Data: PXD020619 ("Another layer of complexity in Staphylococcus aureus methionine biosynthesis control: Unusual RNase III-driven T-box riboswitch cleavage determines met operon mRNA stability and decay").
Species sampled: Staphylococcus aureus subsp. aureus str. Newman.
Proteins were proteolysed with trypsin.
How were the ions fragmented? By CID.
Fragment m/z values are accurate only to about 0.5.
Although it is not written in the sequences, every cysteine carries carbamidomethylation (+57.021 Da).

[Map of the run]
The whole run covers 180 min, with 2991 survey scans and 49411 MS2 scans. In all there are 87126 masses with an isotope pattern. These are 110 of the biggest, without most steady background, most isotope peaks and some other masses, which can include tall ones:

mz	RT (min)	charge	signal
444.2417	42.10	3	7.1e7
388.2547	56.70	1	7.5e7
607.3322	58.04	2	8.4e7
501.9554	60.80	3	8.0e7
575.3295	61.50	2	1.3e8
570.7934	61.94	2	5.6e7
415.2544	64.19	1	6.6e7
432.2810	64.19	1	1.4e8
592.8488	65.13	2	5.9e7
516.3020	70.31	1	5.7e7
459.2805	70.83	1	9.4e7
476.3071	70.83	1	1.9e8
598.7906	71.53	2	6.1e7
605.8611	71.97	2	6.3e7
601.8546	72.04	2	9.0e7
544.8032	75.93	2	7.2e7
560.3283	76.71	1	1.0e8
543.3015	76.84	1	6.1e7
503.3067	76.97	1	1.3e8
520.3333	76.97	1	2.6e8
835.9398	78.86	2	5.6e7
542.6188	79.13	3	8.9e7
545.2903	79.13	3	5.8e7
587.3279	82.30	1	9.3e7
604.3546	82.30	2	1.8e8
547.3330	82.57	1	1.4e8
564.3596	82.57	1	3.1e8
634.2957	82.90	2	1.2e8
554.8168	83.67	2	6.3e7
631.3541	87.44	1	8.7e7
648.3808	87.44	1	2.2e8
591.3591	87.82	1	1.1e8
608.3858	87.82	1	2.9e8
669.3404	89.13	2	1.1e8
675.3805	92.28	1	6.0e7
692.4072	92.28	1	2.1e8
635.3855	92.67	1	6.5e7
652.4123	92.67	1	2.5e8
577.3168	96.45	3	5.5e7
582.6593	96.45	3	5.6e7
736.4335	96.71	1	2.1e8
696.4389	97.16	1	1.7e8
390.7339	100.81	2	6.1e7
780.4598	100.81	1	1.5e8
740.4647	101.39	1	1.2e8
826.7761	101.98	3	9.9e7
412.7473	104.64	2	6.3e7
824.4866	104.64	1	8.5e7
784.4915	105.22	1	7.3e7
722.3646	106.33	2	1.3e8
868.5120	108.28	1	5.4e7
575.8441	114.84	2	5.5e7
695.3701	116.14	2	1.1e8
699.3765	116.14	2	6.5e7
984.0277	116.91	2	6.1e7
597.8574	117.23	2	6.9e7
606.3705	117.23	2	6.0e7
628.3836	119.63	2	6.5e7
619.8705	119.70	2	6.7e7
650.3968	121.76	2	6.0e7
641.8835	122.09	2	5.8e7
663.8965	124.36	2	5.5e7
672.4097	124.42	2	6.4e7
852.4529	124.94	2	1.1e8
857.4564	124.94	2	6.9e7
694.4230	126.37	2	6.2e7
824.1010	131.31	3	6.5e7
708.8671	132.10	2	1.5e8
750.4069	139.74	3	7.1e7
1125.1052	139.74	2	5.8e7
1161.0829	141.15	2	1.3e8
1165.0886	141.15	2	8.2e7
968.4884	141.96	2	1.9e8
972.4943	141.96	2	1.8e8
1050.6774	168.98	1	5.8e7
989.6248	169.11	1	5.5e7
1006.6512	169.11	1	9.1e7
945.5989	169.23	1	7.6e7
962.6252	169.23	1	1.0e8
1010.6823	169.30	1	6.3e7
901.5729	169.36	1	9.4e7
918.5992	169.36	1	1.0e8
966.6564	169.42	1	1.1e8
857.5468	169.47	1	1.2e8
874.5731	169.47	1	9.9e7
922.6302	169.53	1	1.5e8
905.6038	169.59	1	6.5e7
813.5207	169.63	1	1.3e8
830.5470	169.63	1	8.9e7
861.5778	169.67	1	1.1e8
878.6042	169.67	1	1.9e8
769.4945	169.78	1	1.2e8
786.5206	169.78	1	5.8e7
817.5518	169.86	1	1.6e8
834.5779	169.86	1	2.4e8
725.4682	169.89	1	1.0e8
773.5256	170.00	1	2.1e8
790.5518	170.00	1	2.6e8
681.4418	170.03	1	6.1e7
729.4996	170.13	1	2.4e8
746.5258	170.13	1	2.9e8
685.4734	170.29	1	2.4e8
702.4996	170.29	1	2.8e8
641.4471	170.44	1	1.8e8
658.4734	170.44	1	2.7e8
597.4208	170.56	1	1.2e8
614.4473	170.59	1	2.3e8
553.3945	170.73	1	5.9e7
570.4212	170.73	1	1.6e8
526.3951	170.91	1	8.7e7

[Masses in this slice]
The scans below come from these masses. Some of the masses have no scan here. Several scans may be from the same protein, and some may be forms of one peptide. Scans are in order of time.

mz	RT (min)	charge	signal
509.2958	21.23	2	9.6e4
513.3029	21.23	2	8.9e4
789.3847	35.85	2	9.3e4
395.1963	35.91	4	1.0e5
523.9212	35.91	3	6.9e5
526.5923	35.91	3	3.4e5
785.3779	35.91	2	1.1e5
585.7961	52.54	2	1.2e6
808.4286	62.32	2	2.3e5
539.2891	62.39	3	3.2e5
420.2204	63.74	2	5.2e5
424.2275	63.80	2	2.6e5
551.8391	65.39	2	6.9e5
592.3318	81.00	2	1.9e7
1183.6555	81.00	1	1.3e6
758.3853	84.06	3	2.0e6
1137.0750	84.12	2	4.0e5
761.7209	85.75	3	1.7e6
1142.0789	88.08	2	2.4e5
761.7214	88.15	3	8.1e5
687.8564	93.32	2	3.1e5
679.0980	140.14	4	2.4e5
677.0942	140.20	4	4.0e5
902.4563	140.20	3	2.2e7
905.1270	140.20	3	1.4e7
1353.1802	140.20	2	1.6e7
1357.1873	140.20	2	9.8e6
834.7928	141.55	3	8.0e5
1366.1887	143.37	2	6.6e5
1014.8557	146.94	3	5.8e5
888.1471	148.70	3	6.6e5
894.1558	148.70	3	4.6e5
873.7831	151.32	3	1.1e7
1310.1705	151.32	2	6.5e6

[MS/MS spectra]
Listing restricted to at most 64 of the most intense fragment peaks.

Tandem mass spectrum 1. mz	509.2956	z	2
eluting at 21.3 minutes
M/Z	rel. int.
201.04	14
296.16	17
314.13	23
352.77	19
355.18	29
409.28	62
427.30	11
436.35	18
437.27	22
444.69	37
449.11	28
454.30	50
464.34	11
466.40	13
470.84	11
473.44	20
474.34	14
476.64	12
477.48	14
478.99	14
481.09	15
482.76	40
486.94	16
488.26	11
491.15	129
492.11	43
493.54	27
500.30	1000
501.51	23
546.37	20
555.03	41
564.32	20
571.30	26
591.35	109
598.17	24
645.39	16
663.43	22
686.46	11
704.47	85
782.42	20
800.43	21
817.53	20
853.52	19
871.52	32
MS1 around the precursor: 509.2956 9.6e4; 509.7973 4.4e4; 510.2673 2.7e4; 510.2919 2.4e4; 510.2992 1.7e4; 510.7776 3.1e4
Peaks accounted for: y3 at 355.18, y4 at 454.30, y5 at 591.35, y6 at 704.47, y7 at 817.53, b3 at 314.13, b6 at 663.43, b7 at 800.43, y4-NH3 at 437.27, p-H2O 2+ at 500.30
Matches:
- EAILHVHAK [99%]
Source protein: ATP-dependent zinc metalloprotease FtsH (ftsH, A0A0H3KEJ6)

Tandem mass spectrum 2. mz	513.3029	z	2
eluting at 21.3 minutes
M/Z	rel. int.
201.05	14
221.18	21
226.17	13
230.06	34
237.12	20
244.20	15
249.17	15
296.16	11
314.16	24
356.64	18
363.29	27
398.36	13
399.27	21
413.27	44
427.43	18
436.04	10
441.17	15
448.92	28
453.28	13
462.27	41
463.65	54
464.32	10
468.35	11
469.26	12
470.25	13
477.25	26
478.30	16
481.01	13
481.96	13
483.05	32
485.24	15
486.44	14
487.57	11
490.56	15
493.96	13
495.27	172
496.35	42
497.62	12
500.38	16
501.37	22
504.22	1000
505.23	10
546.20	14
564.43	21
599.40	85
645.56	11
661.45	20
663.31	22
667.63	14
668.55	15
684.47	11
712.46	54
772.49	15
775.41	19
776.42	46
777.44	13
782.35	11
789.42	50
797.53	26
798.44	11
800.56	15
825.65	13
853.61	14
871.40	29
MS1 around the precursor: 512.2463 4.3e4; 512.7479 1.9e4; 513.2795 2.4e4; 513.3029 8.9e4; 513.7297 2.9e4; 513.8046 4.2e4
Against scan 1, this peptide measures about 8.01 Da heavier. Shared peaks include that scan's b3 and b6. Shifted by that mass: that scan's y3 to 363.29, y4 to 462.27, y5 to 599.40, y6 to 712.46.
Peaks accounted for: y3 at 363.29, y4 at 462.27, y5 at 599.40, y6 at 712.46, y7 2+ at 413.27, y8 2+ at 448.92, b3 at 314.16, b5 at 564.43, b6 at 663.31, b8 at 871.40, a4 at 399.27, p-H2O 2+ at 504.22
Matches:
- EAILHVHAK[+8.0142] [99%]
Source protein: ATP-dependent zinc metalloprotease FtsH (ftsH, A0A0H3KEJ6)

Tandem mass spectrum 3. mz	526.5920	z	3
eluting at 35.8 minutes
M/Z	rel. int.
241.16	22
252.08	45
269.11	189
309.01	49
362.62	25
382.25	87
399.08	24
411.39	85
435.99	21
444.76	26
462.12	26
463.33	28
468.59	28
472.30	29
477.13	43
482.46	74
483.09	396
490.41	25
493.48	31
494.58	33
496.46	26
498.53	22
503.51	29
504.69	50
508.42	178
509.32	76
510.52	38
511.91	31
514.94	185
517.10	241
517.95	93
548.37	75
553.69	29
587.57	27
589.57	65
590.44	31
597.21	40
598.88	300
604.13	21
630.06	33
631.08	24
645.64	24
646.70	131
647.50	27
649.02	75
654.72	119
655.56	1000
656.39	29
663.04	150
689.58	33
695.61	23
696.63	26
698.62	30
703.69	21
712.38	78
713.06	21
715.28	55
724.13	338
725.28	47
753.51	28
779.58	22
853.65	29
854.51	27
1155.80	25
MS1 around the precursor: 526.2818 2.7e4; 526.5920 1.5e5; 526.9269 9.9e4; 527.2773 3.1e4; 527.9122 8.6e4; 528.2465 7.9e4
Peaks accounted for: y4 at 472.30, y6 2+ at 362.62, y9 2+ at 548.37, y10 2+ at 598.88, y11 2+ at 655.56, y12 2+ at 724.13, b2 at 269.11, b3 at 382.25, b5 at 597.21, b9 2+ at 553.69, b11 2+ at 663.04, b12 2+ at 712.38, a2 at 241.16, b4 or y12 3+ at 483.09, y11-H2O 2+ or y11-NH3 2+ at 646.70
Matches:
- MHITNQEHDAFVK[+8.0142] [99%]
Source protein: Lipid II:glycine glycyltransferase (femX, P0C1Q0)

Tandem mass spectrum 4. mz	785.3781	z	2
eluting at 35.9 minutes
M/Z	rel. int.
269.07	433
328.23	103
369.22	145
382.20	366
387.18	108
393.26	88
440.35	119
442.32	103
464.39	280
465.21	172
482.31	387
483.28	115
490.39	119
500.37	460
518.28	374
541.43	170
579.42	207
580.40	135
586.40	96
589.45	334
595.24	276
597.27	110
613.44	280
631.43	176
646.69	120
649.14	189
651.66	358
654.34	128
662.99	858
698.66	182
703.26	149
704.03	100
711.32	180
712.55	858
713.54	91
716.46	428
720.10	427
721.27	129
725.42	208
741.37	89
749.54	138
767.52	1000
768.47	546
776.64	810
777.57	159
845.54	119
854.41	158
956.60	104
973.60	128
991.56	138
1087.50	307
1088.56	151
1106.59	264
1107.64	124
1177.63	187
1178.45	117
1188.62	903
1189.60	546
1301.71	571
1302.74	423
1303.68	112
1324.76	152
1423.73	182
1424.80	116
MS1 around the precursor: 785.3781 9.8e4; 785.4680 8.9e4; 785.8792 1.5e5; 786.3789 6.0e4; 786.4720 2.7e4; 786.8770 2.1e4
Against scan 3, the neutral mass is about 8.01 Da lighter. The peaks in common include that scan's b2, b3, b5, b11 2+ and b12 2+. Shifted by that mass, divided by the ion's charge: that scan's y4 to 464.39, y11 2+ to 651.66, y12 2+ to 720.10.
Peaks accounted for: y3 at 393.26, y4 at 464.39, y5 at 579.42, y6 at 716.46, y7 at 845.54, y8 at 973.60, y9 at 1087.50, y10 at 1188.62, y11 at 1301.71, y11 2+ at 651.66, y12 2+ at 720.10, b2 at 269.07, b3 at 382.20, b4 at 483.28, b5 at 597.27, b6 at 725.42, b7 at 854.41, b8 at 991.56, b9 at 1106.59, b10 at 1177.63, b10 2+ at 589.45, b11 at 1324.76, b11 2+ at 662.99, b12 at 1423.73, b12 2+ at 712.55, p-H2O 2+ at 776.64, b9 iso1 at 1107.64, b10 iso1 at 1178.45, y10 iso1 at 1189.60, y11 iso1 at 1302.74, b12 iso1 at 1424.80
Matches:
- MHITNQEHDAFVK [99%]
Source protein: Lipid II:glycine glycyltransferase (femX, P0C1Q0)

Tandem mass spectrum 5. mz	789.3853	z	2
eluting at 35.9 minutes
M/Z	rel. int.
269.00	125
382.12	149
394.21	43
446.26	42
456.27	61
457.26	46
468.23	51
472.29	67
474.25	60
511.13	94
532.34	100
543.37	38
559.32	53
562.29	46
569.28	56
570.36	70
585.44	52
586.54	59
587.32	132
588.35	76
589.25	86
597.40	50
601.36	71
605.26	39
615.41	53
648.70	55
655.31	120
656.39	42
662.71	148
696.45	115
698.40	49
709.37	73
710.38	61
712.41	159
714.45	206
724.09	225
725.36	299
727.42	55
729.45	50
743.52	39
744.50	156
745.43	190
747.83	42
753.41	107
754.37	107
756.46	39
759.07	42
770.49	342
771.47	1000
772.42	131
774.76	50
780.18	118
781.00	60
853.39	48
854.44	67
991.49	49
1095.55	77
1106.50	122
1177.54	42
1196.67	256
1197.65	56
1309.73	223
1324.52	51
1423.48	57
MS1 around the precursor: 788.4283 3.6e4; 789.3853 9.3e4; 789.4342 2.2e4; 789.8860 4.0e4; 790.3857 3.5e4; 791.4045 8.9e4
The same neutral mass as scan 3, in a different charge state and at about the same time. Recurring here: scan 3's b2, b3, b5, b11 2+, b12 2+, y4, y11 2+ and y12 2+.
Peaks accounted for: y4 at 472.29, y5 at 587.32, y7 at 853.39, y9 at 1095.55, y10 at 1196.67, y11 at 1309.73, y11 2+ at 655.31, y12 2+ at 724.09, b2 at 269.00, b3 at 382.12, b5 at 597.40, b6 at 725.36, b7 at 854.44, b8 at 991.49, b9 at 1106.50, b10 at 1177.54, b10 2+ at 589.25, b11 at 1324.52, b11 2+ at 662.71, b12 at 1423.48, b12 2+ at 712.41, y5-NH3 at 570.36, p-H2O 2+ at 780.18, y10 iso1 at 1197.65
Matches:
- MHITNQEHDAFVK[+8.0142] [99%]
Source protein: Lipid II:glycine glycyltransferase (femX, P0C1Q0)

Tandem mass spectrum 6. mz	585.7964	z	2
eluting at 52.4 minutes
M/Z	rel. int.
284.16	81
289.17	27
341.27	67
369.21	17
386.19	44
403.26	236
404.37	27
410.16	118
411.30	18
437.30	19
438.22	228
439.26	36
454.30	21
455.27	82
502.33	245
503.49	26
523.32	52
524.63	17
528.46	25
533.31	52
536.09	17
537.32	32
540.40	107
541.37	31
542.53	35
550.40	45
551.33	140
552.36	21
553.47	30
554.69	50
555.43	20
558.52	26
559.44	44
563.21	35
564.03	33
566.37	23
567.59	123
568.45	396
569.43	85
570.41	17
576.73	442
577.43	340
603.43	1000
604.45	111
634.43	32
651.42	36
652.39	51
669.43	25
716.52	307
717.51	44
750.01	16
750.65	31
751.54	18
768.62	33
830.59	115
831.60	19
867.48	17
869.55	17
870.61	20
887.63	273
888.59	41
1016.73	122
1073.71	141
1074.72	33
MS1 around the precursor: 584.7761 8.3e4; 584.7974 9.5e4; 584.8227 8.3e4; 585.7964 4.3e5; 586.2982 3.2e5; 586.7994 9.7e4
Peaks accounted for: y2 at 289.17, y3 at 403.26, y4 at 502.33, y5 at 603.43, y6 at 716.52, y7 at 830.59, y8 at 887.63, y9 at 1016.73, y10 at 1073.71, b3 at 284.16, b4 at 341.27, b5 at 455.27, b6 at 568.45, b7 at 669.43, b8 at 768.62, y3-NH3 at 386.19, b5-H2O at 437.30, b5-NH3 at 438.22, b6-H2O at 550.40, b6-NH3 at 551.33, b7-H2O at 651.42, b7-NH3 at 652.39, a6 at 540.40, p-H2O 2+ at 576.73, y3 iso1 at 404.37, b5-NH3 iso1 at 439.26, y4 iso1 at 503.49, b6-NH3 iso1 at 552.36, b6 iso1 at 569.43, y5 iso1 at 604.45, y6 iso1 at 717.51, y7 iso1 at 831.60, y8 iso1 at 888.59, y10 iso1 at 1074.72
Matches:
- PGEGNITVNNR [99%]
Source protein: Small ribosomal subunit protein uS9 (rpsI, A6QJ59)

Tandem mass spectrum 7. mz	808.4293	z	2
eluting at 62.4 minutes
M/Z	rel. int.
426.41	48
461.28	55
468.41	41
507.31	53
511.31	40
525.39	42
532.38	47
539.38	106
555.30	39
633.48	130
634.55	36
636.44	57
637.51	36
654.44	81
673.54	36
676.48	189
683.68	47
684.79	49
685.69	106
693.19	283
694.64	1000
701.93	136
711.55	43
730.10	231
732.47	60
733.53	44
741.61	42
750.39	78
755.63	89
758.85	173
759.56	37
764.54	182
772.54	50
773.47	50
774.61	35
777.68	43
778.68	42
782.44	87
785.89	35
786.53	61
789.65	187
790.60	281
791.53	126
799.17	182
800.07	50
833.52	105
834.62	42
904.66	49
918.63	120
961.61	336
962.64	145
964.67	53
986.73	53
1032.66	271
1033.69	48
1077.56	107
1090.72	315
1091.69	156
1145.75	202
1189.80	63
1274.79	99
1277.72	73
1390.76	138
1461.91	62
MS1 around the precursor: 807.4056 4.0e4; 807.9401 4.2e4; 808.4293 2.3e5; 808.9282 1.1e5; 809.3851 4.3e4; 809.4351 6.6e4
Peaks accounted for: y4 at 468.41, y5 at 539.38, y6 at 676.48, y7 at 789.65, y8 at 918.63, y9 at 1032.66, y10 at 1145.75, y11 at 1274.79, y12 2+ at 701.93, y13 2+ at 758.85, b9 at 1077.56, b11 at 1277.72, b12 at 1390.76, b13 at 1461.91, y7-NH3 at 772.54, y12-H2O 2+ at 693.19, y9 iso1 at 1033.69
Matches:
- VNQELNELHAEIAK[+8.0142] [99%]
Source protein: Lipid II:glycine glycyltransferase (femX, P0C1Q0)

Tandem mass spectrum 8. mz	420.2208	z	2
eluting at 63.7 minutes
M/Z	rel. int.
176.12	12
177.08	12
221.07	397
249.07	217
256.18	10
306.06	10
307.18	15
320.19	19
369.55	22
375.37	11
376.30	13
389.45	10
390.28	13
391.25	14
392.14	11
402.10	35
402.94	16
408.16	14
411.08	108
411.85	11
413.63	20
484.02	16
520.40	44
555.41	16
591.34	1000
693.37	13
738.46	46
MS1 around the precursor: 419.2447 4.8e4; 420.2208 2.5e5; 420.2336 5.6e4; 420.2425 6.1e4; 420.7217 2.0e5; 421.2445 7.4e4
Peaks accounted for: y4 at 520.40, y5 at 591.34, y6 at 738.46, y6 2+ at 369.55, b2 at 249.07, a2 at 221.07, p-H2O 2+ at 411.08
Matches:
- TFAELMK [99%]
Source protein: Lipid II:glycine glycyltransferase (femX, P0C1Q0)

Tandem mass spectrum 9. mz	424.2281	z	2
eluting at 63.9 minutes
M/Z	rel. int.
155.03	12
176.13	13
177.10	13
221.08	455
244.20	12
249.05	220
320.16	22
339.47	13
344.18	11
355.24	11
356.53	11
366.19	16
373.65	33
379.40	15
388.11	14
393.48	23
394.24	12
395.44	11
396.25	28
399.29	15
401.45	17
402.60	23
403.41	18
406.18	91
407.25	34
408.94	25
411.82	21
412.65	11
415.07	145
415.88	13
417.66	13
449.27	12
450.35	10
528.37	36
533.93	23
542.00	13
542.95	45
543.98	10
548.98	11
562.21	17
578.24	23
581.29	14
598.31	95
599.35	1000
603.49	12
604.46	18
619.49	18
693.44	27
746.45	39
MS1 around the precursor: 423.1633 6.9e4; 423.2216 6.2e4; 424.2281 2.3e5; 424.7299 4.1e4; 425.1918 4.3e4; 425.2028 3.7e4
Compared with scan 8, this peptide measures about 8.01 Da heavier. Recurring here: that scan's b2. Moved by the same mass, divided by the ion's charge: that scan's y4 to 528.37, y5 to 599.35, y6 to 746.45, y6 2+ to 373.65.
Peaks accounted for: y4 at 528.37, y5 at 599.35, y6 at 746.45, y6 2+ at 373.65, b2 at 249.05, b3 at 320.16, b6 at 693.44, a2 at 221.08, p-H2O 2+ at 415.07
Matches:
- TFAELMK[+8.0142] [99%]
Source protein: Lipid II:glycine glycyltransferase (femX, P0C1Q0)

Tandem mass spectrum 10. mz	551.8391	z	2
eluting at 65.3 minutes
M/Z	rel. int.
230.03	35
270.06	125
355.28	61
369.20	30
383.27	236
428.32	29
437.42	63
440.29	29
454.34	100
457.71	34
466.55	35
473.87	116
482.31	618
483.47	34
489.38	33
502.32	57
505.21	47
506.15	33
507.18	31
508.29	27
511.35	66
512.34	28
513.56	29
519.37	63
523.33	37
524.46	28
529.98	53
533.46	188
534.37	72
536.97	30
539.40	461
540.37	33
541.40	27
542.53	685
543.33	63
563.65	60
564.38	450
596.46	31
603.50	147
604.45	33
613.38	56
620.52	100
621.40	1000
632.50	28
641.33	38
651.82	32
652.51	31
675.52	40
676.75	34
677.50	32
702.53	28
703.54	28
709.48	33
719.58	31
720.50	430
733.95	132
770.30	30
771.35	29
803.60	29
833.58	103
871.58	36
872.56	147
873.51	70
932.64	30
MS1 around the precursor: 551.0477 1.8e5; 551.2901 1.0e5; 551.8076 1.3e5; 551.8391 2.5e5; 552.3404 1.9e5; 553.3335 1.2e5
Peaks accounted for: y6 at 564.38, y7 at 621.40, y8 at 720.50, y9 at 833.58, y10 2+ at 473.87, b3 at 270.06, b4 at 383.27, b5 at 482.31, b6 at 539.40, y8-H2O at 702.53, a4 at 355.28, a5 at 454.34, p-H2O 2+ at 542.53, b5 iso1 at 483.47, b6 iso1 at 540.37
Matches:
- GVLLVGPPGTGK[+8.0142] [99%]
Source protein: ATP-dependent zinc metalloprotease FtsH (ftsH, A0A0H3KEJ6)

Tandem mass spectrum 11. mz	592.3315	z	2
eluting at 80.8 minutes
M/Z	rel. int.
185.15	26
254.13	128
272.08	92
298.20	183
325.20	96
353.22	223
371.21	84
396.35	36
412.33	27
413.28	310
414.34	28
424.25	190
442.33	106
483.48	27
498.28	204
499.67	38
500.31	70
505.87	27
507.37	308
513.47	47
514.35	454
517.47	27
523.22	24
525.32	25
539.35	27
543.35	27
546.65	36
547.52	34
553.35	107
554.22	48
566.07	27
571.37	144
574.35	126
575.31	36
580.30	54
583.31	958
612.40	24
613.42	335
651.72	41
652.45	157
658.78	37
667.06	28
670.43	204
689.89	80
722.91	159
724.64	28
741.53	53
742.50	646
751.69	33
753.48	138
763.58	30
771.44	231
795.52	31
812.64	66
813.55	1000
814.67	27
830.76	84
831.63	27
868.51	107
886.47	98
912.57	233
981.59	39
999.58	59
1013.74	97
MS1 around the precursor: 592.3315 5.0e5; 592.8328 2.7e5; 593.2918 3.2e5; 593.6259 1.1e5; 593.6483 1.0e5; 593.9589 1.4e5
Peaks accounted for: y1 at 185.15, y2 at 298.20, y3 at 413.28, y4 at 514.35, y5 at 613.42, y6 at 742.50, y7 at 813.55, y8 at 912.57, y9 at 1013.74, y9 2+ at 507.37, b3 at 272.08, b4 at 371.21, b5 at 442.33, b6 at 571.37, b7 at 670.43, b8 at 771.44, b9 at 886.47, b10 at 999.58, y3-NH3 at 396.35, y7-H2O at 795.52, b3-H2O at 254.13, b4-H2O at 353.22, b5-H2O at 424.25, b6-H2O at 553.35, b7-H2O at 652.45, b8-H2O at 753.48, b9-H2O at 868.51, b10-H2O at 981.59, a6 at 543.35, p-H2O 2+ at 583.31, b6-H2O iso1 at 554.22, y7 iso1 at 814.67
Matches:
- GLTVAEVTDLR[+10.0083] [99%]
Source protein: Large ribosomal subunit protein uL10 (rplJ, A6QEJ1)

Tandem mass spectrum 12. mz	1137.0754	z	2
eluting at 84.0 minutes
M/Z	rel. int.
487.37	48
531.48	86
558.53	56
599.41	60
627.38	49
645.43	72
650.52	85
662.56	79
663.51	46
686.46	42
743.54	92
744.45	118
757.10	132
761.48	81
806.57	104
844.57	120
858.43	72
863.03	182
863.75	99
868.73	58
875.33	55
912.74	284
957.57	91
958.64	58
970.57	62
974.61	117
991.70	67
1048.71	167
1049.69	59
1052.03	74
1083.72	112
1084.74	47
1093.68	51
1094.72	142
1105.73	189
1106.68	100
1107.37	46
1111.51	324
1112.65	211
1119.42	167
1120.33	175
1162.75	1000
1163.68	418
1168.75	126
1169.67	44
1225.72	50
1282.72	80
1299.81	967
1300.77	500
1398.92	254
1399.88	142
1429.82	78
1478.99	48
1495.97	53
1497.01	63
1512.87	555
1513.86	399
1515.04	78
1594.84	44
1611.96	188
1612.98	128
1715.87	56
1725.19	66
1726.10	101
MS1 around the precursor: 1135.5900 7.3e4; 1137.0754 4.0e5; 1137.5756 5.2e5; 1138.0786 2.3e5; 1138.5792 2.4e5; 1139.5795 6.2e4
Peaks accounted for: y4 at 487.37, y5 at 558.53, y6 at 686.46, y8 at 844.57, y9 at 991.70, y10 at 1048.71, y11 at 1105.73, y12 at 1162.75, y13 at 1299.81, y13 2+ at 650.52, y14 at 1398.92, y15 at 1512.87, y16 at 1611.96, y16 2+ at 806.57, y17 at 1725.19, y17 2+ at 863.03, y18 2+ at 912.74, b6 at 662.56, b7 at 761.48, b9 at 974.61, b10 at 1111.51, b11 at 1168.75, b12 at 1225.72, b13 at 1282.72, b14 at 1429.82, b17 at 1715.87, y15-NH3 at 1495.97, b5-H2O at 531.48, b6-NH3 at 645.43, b7-NH3 at 744.45, b9-NH3 at 957.57, b10-H2O at 1093.68, b10-NH3 at 1094.72, a10 at 1083.72, y7 or b7-H2O at 743.54, y15 2+ or b15-H2O 2+ at 757.10, b9-NH3 iso1 at 958.64, y10 iso1 at 1049.69, y11 iso1 at 1106.68, b10 iso1 at 1112.65, y12 iso1 at 1163.68, b11 iso1 at 1169.67, y13 iso1 at 1300.77, y14 iso1 at 1399.88, y15 iso1 at 1513.86, y16 iso1 at 1612.98
Matches:
- GNYDVLVNVHGGGFTGQAQAIR [99%]
Source protein: Small ribosomal subunit protein uS9 (rpsI, A6QJ59)

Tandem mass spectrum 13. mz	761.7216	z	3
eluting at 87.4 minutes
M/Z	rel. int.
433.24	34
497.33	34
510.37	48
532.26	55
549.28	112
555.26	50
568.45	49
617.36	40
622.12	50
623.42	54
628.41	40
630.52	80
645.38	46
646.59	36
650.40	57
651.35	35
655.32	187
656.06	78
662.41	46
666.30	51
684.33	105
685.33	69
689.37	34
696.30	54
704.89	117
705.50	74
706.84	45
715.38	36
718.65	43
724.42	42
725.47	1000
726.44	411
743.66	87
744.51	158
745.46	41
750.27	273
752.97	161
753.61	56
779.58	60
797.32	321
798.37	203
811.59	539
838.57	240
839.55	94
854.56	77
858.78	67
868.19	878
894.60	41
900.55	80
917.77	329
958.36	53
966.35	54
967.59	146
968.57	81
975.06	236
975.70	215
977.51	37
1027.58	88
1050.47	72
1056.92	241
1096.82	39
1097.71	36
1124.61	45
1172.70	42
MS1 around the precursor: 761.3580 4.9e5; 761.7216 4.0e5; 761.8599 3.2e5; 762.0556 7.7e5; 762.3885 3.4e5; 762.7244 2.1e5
Compared with scan 12, this peptide measures about 10.01 Da heavier. Recurring here: scan 12's b6. Moved by the same mass, divided by the ion's charge: scan 12's y4 to 497.33, y5 to 568.45, y8 to 854.56, y12 to 1172.70, y13 2+ to 655.32.
Peaks accounted for: y4 at 497.33, y5 at 568.45, y8 at 854.56, y12 at 1172.70, y13 2+ at 655.32, y16 2+ at 811.59, y17 2+ at 868.19, y18 2+ at 917.77, y19 2+ at 975.06, y20 2+ at 1056.92, b5 at 549.28, b6 at 662.41, b14 2+ at 715.38, y15-H2O 2+ at 752.97, b7-NH3 at 744.51, y14 2+ or y20 3+ at 704.89, b7-NH3 iso1 at 745.46
Matches:
- GNYDVLVNVHGGGFTGQAQAIR[+10.0083] [99%]
Source protein: Small ribosomal subunit protein uS9 (rpsI, A6QJ59)

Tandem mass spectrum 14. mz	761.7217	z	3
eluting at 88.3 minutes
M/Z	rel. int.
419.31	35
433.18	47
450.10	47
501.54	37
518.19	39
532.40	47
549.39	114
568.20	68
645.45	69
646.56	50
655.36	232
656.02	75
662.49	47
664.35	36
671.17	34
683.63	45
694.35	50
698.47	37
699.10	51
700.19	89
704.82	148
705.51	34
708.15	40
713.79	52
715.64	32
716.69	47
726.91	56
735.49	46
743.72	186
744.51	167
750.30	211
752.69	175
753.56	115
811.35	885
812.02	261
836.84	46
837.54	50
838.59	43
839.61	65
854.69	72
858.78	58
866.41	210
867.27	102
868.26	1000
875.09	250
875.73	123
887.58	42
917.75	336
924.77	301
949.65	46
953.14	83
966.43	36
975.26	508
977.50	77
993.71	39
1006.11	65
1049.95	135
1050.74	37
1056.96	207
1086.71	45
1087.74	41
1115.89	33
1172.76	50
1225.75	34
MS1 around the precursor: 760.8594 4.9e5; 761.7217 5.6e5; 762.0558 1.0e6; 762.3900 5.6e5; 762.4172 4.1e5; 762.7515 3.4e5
The same precursor as scan 13. The peaks in common include scan 13's y8, y12, y13 2+, y16 2+, y17 2+, y18 2+, y19 2+ and y20 2+.
Peaks accounted for: y8 at 854.69, y11 at 1115.89, y12 at 1172.76, y13 2+ at 655.36, y16 2+ at 811.35, y17 2+ at 868.26, y18 2+ at 917.75, y19 2+ at 975.26, y20 2+ at 1056.96, b5 at 549.39, b6 at 662.49, b8 at 875.73, b12 at 1225.75, b14 2+ at 715.64, b20 2+ at 993.71, b21 2+ at 1049.95, y8-NH3 at 837.54, b6-NH3 at 645.45, y14 2+ or y20 3+ at 704.82
Matches:
- GNYDVLVNVHGGGFTGQAQAIR[+10.0083] [99%]
Source protein: Small ribosomal subunit protein uS9 (rpsI, A6QJ59)

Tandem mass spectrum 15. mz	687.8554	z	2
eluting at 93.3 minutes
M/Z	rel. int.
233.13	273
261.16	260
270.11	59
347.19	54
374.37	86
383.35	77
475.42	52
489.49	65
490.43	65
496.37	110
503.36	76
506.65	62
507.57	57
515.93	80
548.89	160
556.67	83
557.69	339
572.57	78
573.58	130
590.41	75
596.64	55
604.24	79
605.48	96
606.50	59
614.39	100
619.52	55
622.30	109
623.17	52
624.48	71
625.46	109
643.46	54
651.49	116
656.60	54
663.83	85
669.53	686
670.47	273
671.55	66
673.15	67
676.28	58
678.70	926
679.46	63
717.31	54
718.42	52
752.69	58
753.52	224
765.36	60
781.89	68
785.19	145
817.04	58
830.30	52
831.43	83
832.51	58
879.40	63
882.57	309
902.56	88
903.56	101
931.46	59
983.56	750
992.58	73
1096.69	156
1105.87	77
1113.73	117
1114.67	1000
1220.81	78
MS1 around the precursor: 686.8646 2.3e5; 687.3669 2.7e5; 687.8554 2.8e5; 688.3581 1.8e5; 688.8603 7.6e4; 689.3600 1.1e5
Peaks accounted for: y2 at 270.11, y3 at 383.35, y4 at 496.37, y5 at 625.46, y6 at 753.52, y7 at 882.57, y8 at 983.56, y9 at 1114.67, y9 2+ at 557.69, y10 2+ at 614.39, b2 at 261.16, b5 at 622.30, b7 at 879.40, b8 at 992.58, y9-H2O at 1096.69, y9-H2O 2+ at 548.89, y10-H2O 2+ at 605.48, b3-H2O at 374.37, b4-H2O at 475.42, a2 at 233.13, p-H2O 2+ at 678.70, b5 iso1 at 623.17
Matches:
- FLMTEQELLDK[+8.0142] [99%]
Source protein: ATP-dependent zinc metalloprotease FtsH (ftsH, A0A0H3KEJ6)

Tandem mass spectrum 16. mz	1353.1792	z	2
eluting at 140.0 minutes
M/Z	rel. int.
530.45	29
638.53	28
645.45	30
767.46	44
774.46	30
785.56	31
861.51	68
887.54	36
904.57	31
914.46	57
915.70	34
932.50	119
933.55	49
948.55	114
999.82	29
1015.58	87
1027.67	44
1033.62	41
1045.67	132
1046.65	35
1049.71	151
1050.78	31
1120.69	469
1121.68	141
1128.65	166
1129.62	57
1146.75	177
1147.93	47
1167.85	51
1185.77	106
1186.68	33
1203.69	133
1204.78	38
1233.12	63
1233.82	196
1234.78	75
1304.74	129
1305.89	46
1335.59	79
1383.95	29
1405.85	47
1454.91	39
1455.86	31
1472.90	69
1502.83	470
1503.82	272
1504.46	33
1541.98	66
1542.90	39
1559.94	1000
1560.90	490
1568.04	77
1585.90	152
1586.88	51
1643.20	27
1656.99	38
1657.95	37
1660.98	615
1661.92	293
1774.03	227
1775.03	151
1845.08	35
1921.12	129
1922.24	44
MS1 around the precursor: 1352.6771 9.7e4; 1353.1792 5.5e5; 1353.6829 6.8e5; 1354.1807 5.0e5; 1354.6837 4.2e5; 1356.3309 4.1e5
Peaks accounted for: y6 at 530.45, y7 at 645.45, y8 at 774.46, y9 at 861.51, y10 at 948.55, y11 at 1049.71, y12 at 1120.69, y13 at 1233.82, y14 at 1304.74, y15 at 1405.85, y16 at 1502.83, y17 at 1559.94, y18 at 1660.98, y19 at 1774.03, y19 2+ at 887.54, y20 at 1921.12, b8 at 785.56, b9 at 932.50, b10 at 1045.67, b11 at 1146.75, b12 at 1203.69, b15 at 1472.90, b16 at 1585.90, b17 at 1656.99, b19 at 1845.08, y17-H2O at 1541.98, b7-H2O at 638.53, b8-H2O at 767.46, b9-H2O at 914.46, b10-H2O at 1027.67, b11-H2O at 1128.65, b12-H2O at 1185.77, b15-H2O at 1454.91, b16-H2O at 1568.04, a9 at 904.57, b9 iso1 at 933.55, b10 iso1 at 1046.65, y11 iso1 at 1050.78, y12 iso1 at 1121.68, b11 iso1 at 1147.93, b12 iso1 at 1204.78, y13 iso1 at 1234.78, y14 iso1 at 1305.89, y16 iso1 at 1503.82, y17 iso1 at 1560.90, b16 iso1 at 1586.88, b17 iso1 at 1657.95, y18 iso1 at 1661.92, y19 iso1 at 1775.03, y20 iso1 at 1922.24
Matches:
- AGIEGLDEFLTGPTAIATSSEDAVAAAK [99%]
Source protein: Large ribosomal subunit protein uL10 (rplJ, A6QEJ1)

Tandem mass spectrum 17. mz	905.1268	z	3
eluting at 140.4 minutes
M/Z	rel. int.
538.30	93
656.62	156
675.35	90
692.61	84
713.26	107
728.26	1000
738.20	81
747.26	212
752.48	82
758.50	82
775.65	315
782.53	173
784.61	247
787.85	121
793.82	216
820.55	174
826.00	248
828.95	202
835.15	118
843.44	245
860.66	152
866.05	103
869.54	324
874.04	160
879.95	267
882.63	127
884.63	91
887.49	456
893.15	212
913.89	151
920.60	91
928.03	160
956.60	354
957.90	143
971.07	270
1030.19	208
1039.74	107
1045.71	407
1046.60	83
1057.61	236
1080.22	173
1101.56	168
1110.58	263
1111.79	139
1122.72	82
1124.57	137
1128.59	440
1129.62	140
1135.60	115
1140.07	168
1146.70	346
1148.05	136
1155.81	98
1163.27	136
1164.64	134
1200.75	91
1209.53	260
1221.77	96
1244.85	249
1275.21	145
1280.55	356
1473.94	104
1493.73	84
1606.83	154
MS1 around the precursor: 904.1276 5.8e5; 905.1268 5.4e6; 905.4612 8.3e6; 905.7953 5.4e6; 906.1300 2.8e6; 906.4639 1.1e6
Relative to scan 16, this peptide measures about 8.01 Da heavier. The peaks in common include that scan's b10 and b11. Moved by the same mass: that scan's y6 to 538.30, y8 to 782.53, y9 to 869.54, y10 to 956.60, y11 to 1057.61.
Peaks accounted for: y6 at 538.30, y8 at 782.53, y9 at 869.54, y10 at 956.60, y11 at 1057.61, y12 at 1128.59, y18 2+ at 835.15, b10 at 1045.71, b11 at 1146.70, b16 2+ at 793.82, b17 2+ at 828.95, b25 2+ at 1209.53, b26 2+ at 1244.85, b27 2+ at 1280.55, y17-H2O 2+ at 775.65, b14-H2O 2+ at 692.61, b15-H2O 2+ at 728.26, b24-H2O 2+ at 1164.64, y17 2+ or b16-H2O 2+ at 784.61, b10 iso1 at 1046.60, y12 iso1 at 1129.62
Matches:
- AGIEGLDEFLTGPTAIATSSEDAVAAAK[+8.0142] [90%]
Source protein: Large ribosomal subunit protein uL10 (rplJ, A6QEJ1)

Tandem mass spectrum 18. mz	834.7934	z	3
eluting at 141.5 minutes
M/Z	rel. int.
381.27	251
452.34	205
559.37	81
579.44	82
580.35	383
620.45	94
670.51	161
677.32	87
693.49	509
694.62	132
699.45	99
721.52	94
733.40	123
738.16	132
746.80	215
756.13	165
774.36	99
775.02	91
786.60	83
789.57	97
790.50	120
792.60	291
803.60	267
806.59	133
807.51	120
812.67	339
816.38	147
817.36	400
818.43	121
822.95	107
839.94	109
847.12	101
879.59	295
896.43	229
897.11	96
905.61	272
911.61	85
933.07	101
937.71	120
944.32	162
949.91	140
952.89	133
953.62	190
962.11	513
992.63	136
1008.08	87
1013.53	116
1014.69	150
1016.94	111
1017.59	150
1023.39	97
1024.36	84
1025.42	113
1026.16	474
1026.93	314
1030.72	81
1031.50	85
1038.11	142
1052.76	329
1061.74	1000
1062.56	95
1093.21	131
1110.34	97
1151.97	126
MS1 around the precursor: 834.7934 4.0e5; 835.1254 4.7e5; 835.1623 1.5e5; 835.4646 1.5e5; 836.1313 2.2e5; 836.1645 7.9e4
Peaks accounted for: y3 at 381.27, y4 at 452.34, y5 at 580.35, y6 at 693.49, y7 at 792.60, y8 at 879.59, y9 at 992.63, y12 2+ at 670.51, y19 2+ at 1023.39, y22 2+ at 1151.97, b14 2+ at 699.45, b15 2+ at 756.13, b16 2+ at 812.67, b18 2+ at 905.61, b19 2+ at 962.11, b20 2+ at 1026.16, b21 2+ at 1061.74, b22 2+ at 1110.34, b16-H2O 2+ at 803.60, b17-H2O 2+ at 847.12, b21-H2O 2+ at 1052.76, y6 iso1 at 694.62
Matches:
- TVGSLPSHDGLVSM[+15.9949]LLSVLQAPVR[+10.0083] [98%]
Source protein: Large ribosomal subunit protein uL10 (rplJ, A6QEJ1)

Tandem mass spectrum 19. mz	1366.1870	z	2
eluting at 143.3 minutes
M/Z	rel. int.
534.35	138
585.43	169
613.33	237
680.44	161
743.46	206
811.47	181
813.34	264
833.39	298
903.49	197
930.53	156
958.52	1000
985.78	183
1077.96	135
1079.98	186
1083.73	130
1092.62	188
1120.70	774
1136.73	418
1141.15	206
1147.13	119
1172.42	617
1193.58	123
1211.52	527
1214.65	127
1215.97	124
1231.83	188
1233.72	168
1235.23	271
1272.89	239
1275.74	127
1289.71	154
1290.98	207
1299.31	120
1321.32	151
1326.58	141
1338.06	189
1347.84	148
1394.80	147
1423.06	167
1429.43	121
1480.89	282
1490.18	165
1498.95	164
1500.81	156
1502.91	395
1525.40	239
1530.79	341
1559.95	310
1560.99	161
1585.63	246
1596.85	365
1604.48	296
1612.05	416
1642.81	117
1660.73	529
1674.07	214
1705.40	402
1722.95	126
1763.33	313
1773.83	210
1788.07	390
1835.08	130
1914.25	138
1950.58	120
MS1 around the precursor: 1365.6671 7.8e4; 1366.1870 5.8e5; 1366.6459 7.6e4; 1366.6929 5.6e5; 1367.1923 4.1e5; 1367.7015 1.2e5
Peaks accounted for: y12 at 1120.70, y13 at 1233.72, y16 at 1502.91, y17 at 1559.95, y18 at 1660.73, y19 at 1773.83, b8 at 811.47, b9 at 958.52, b11 at 1172.42, b13 at 1326.58, b15 at 1498.95, b16 at 1612.05, b12-H2O at 1211.52, b15-H2O at 1480.89, a9 or y10-H2O at 930.53, y17 iso1 at 1560.99
Matches:
- [+26.0157]-AGIEGLDEFLTGPTAIATSSEDAVAAAK [40%]
- something else [60%]
Source protein: Large ribosomal subunit protein uL10 (rplJ, A6QEJ1), if the peptide is right

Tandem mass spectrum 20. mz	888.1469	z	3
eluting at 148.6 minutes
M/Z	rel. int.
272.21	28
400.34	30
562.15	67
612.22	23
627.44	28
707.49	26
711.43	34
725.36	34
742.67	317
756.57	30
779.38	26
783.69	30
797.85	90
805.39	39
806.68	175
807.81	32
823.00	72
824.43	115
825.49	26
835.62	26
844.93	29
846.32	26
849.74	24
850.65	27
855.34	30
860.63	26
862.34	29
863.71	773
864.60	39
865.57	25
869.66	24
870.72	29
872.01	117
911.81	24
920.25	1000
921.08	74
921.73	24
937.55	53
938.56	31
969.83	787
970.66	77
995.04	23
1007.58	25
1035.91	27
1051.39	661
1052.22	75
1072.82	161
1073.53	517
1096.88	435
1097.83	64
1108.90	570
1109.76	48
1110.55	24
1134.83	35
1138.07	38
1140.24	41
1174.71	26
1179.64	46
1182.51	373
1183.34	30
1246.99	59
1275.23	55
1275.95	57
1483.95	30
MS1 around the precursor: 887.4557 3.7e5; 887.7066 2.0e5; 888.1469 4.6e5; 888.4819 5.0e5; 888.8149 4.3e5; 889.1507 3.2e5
Peaks accounted for: y3 at 400.34, y5 at 627.44, y6 at 756.57, y7 at 869.66, y12 at 1483.95, y12 2+ at 742.67, y13 2+ at 806.68, y14 2+ at 863.71, y15 2+ at 920.25, y16 2+ at 969.83, y18 2+ at 1108.90, y19 2+ at 1182.51, y21 2+ at 1275.23, b5 at 562.15, b6 at 725.36, b7 at 824.43, b8 at 937.55, b10 at 1179.64, b18-H2O 2+ at 1073.53, y13-H2O 2+ or y13-NH3 2+ at 797.85, y17 2+ or b9 at 1051.39, b7 iso1 at 825.49, b8 iso1 at 938.56
Matches:
- IGEFDYVLNQPLYQLIEQVKPR [99%]
Source protein: a variant or close relative of Lipid II:glycine glycyltransferase (femX, P0C1Q0)

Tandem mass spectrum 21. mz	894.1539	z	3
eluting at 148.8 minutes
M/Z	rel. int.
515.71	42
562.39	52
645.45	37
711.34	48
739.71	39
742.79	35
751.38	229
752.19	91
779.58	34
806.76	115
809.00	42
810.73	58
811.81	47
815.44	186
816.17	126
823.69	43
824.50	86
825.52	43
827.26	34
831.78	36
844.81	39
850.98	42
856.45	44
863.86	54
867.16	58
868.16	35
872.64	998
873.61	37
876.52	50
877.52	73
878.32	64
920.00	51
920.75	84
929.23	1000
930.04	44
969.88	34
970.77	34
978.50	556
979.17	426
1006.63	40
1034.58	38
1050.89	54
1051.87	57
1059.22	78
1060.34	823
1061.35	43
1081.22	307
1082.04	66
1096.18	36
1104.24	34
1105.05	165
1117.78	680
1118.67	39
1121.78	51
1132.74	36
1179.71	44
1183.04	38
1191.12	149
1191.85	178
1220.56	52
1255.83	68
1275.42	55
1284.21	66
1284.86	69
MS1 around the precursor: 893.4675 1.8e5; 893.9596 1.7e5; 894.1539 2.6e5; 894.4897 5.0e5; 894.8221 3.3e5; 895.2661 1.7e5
Relative to scan 20, this peptide measures about 18.02 Da heavier. Recurring here: scan 20's b5, b7 and b10. Moved by the same mass, divided by the ion's charge: scan 20's y5 to 645.45, y12 2+ to 751.38, y13 2+ to 815.44, y14 2+ to 872.64, y15 2+ to 929.23.
Peaks accounted for: y5 at 645.45, y12 2+ at 751.38, y13 2+ at 815.44, y14 2+ at 872.64, y15 2+ at 929.23, y16 2+ at 978.50, y17 2+ at 1060.34, y18 2+ at 1117.78, y20 2+ at 1255.83, y21 2+ at 1284.21, b5 at 562.39, b7 at 824.50, b10 at 1179.71, y13-H2O 2+ at 806.76, y19 2+ or b20-H2O 2+ at 1191.12, b7 iso1 at 825.52
Matches:
- IGEFDYVLNQPLYQLIEQVK[+8.0142]PR[+10.0083] [99%]
Source protein: a variant or close relative of Lipid II:glycine glycyltransferase (femX, P0C1Q0)

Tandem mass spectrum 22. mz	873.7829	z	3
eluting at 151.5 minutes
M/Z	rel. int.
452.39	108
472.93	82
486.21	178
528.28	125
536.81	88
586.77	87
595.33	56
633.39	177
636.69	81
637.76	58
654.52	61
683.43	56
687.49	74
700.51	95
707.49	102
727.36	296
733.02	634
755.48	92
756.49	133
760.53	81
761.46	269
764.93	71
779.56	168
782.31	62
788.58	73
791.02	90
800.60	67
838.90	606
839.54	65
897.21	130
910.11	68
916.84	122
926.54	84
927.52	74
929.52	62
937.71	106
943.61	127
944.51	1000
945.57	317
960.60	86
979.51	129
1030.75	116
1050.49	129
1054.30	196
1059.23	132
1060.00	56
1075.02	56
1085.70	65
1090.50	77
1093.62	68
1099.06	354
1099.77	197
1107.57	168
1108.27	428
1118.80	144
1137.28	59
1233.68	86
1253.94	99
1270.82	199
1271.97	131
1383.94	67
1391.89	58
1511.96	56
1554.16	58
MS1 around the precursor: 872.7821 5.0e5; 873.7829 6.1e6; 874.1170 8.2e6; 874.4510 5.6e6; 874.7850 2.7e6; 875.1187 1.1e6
Peaks accounted for: y4 at 486.21, y6 at 700.51, y8 at 944.51, y8 2+ at 472.93, y9 2+ at 536.81, y18 2+ at 1059.23, y19 2+ at 1107.57, b6 at 779.56, b8 at 979.51, b14 2+ at 838.90, b16 2+ at 960.60, y6-NH3 at 683.43, y8-H2O at 926.54, y13-H2O 2+ at 755.48, b6-H2O at 761.46, y19-H2O 2+ or y19-NH3 2+ at 1099.06, y8 iso1 at 945.57
Matches:
- EYLPFESLILDLNQPFDVTETK[+8.0142] [90%]
Source protein: Small ribosomal subunit protein uS9 (rpsI, A6QJ59)

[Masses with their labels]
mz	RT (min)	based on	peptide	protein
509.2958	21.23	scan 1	EAILHVHAK	ftsH
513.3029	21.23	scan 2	EAILHVHAK[+8.0142]	ftsH
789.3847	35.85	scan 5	MHITNQEHDAFVK[+8.0142]	femX
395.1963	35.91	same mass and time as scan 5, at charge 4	MHITNQEHDAFVK[+8.0142]	femX
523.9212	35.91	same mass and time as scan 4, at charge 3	MHITNQEHDAFVK	femX
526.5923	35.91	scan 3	MHITNQEHDAFVK[+8.0142]	femX
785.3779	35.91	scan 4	MHITNQEHDAFVK	femX
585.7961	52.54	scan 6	PGEGNITVNNR	rpsI
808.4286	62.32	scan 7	VNQELNELHAEIAK[+8.0142]	femX
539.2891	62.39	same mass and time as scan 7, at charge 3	VNQELNELHAEIAK[+8.0142]	femX
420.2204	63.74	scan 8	TFAELMK	femX
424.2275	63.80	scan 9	TFAELMK[+8.0142]	femX
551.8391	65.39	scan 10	GVLLVGPPGTGK[+8.0142]	ftsH
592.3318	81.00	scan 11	GLTVAEVTDLR[+10.0083]	rplJ
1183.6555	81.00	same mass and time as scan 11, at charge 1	GLTVAEVTDLR[+10.0083]	rplJ
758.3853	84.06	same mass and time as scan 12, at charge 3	GNYDVLVNVHGGGFTGQAQAIR	rpsI
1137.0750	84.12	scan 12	GNYDVLVNVHGGGFTGQAQAIR	rpsI
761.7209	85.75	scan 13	GNYDVLVNVHGGGFTGQAQAIR[+10.0083]	rpsI
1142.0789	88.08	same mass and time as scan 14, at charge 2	GNYDVLVNVHGGGFTGQAQAIR[+10.0083]	rpsI
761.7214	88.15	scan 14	GNYDVLVNVHGGGFTGQAQAIR[+10.0083]	rpsI
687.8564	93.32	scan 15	FLMTEQELLDK[+8.0142]	ftsH
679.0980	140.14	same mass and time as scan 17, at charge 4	AGIEGLDEFLTGPTAIATSSEDAVAAAK[+8.0142]	rplJ
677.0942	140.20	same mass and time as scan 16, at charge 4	AGIEGLDEFLTGPTAIATSSEDAVAAAK	rplJ
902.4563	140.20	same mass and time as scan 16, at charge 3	AGIEGLDEFLTGPTAIATSSEDAVAAAK	rplJ
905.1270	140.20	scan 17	AGIEGLDEFLTGPTAIATSSEDAVAAAK[+8.0142]	rplJ
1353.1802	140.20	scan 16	AGIEGLDEFLTGPTAIATSSEDAVAAAK	rplJ
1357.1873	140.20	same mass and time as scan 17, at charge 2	AGIEGLDEFLTGPTAIATSSEDAVAAAK[+8.0142]	rplJ
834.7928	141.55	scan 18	TVGSLPSHDGLVSM[+15.9949]LLSVLQAPVR[+10.0083]	rplJ
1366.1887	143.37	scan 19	[+26.0157]-AGIEGLDEFLTGPTAIATSSEDAVAAAK (only a guess)	rplJ, if the peptide is right
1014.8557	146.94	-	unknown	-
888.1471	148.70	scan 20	IGEFDYVLNQPLYQLIEQVKPR	a variant or close relative of femX
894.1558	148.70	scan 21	IGEFDYVLNQPLYQLIEQVK[+8.0142]PR[+10.0083]	a variant or close relative of femX
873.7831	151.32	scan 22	EYLPFESLILDLNQPFDVTETK[+8.0142]	rpsI
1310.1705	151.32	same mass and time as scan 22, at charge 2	EYLPFESLILDLNQPFDVTETK[+8.0142]	rpsI

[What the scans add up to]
- Scans 1, 2, 10 and 15: 3 peptides of ATP-dependent zinc metalloprotease FtsH (ftsH, A0A0H3KEJ6). These scans cover residues 200-211, 341-349 and 468-478 of its 697 residues.
- Scans 3, 4, 5, 7, 8, 9, 20 and 21: 4 peptides of Lipid II:glycine glycyltransferase (femX, P0C1Q0) or of its close relatives.
- Scans 6, 12, 13, 14 and 22: 3 peptides of Small ribosomal subunit protein uS9 (rpsI, A6QJ59). These scans cover residues 23-33 and 37-80 of its 130 residues.
- Scans 11, 16, 17 and 18: 3 peptides of Large ribosomal subunit protein uL10 (rplJ, A6QEJ1). These scans cover residues 32-42, 67-94 and 125-148 of its 166 residues. Scan 19 may belong here too.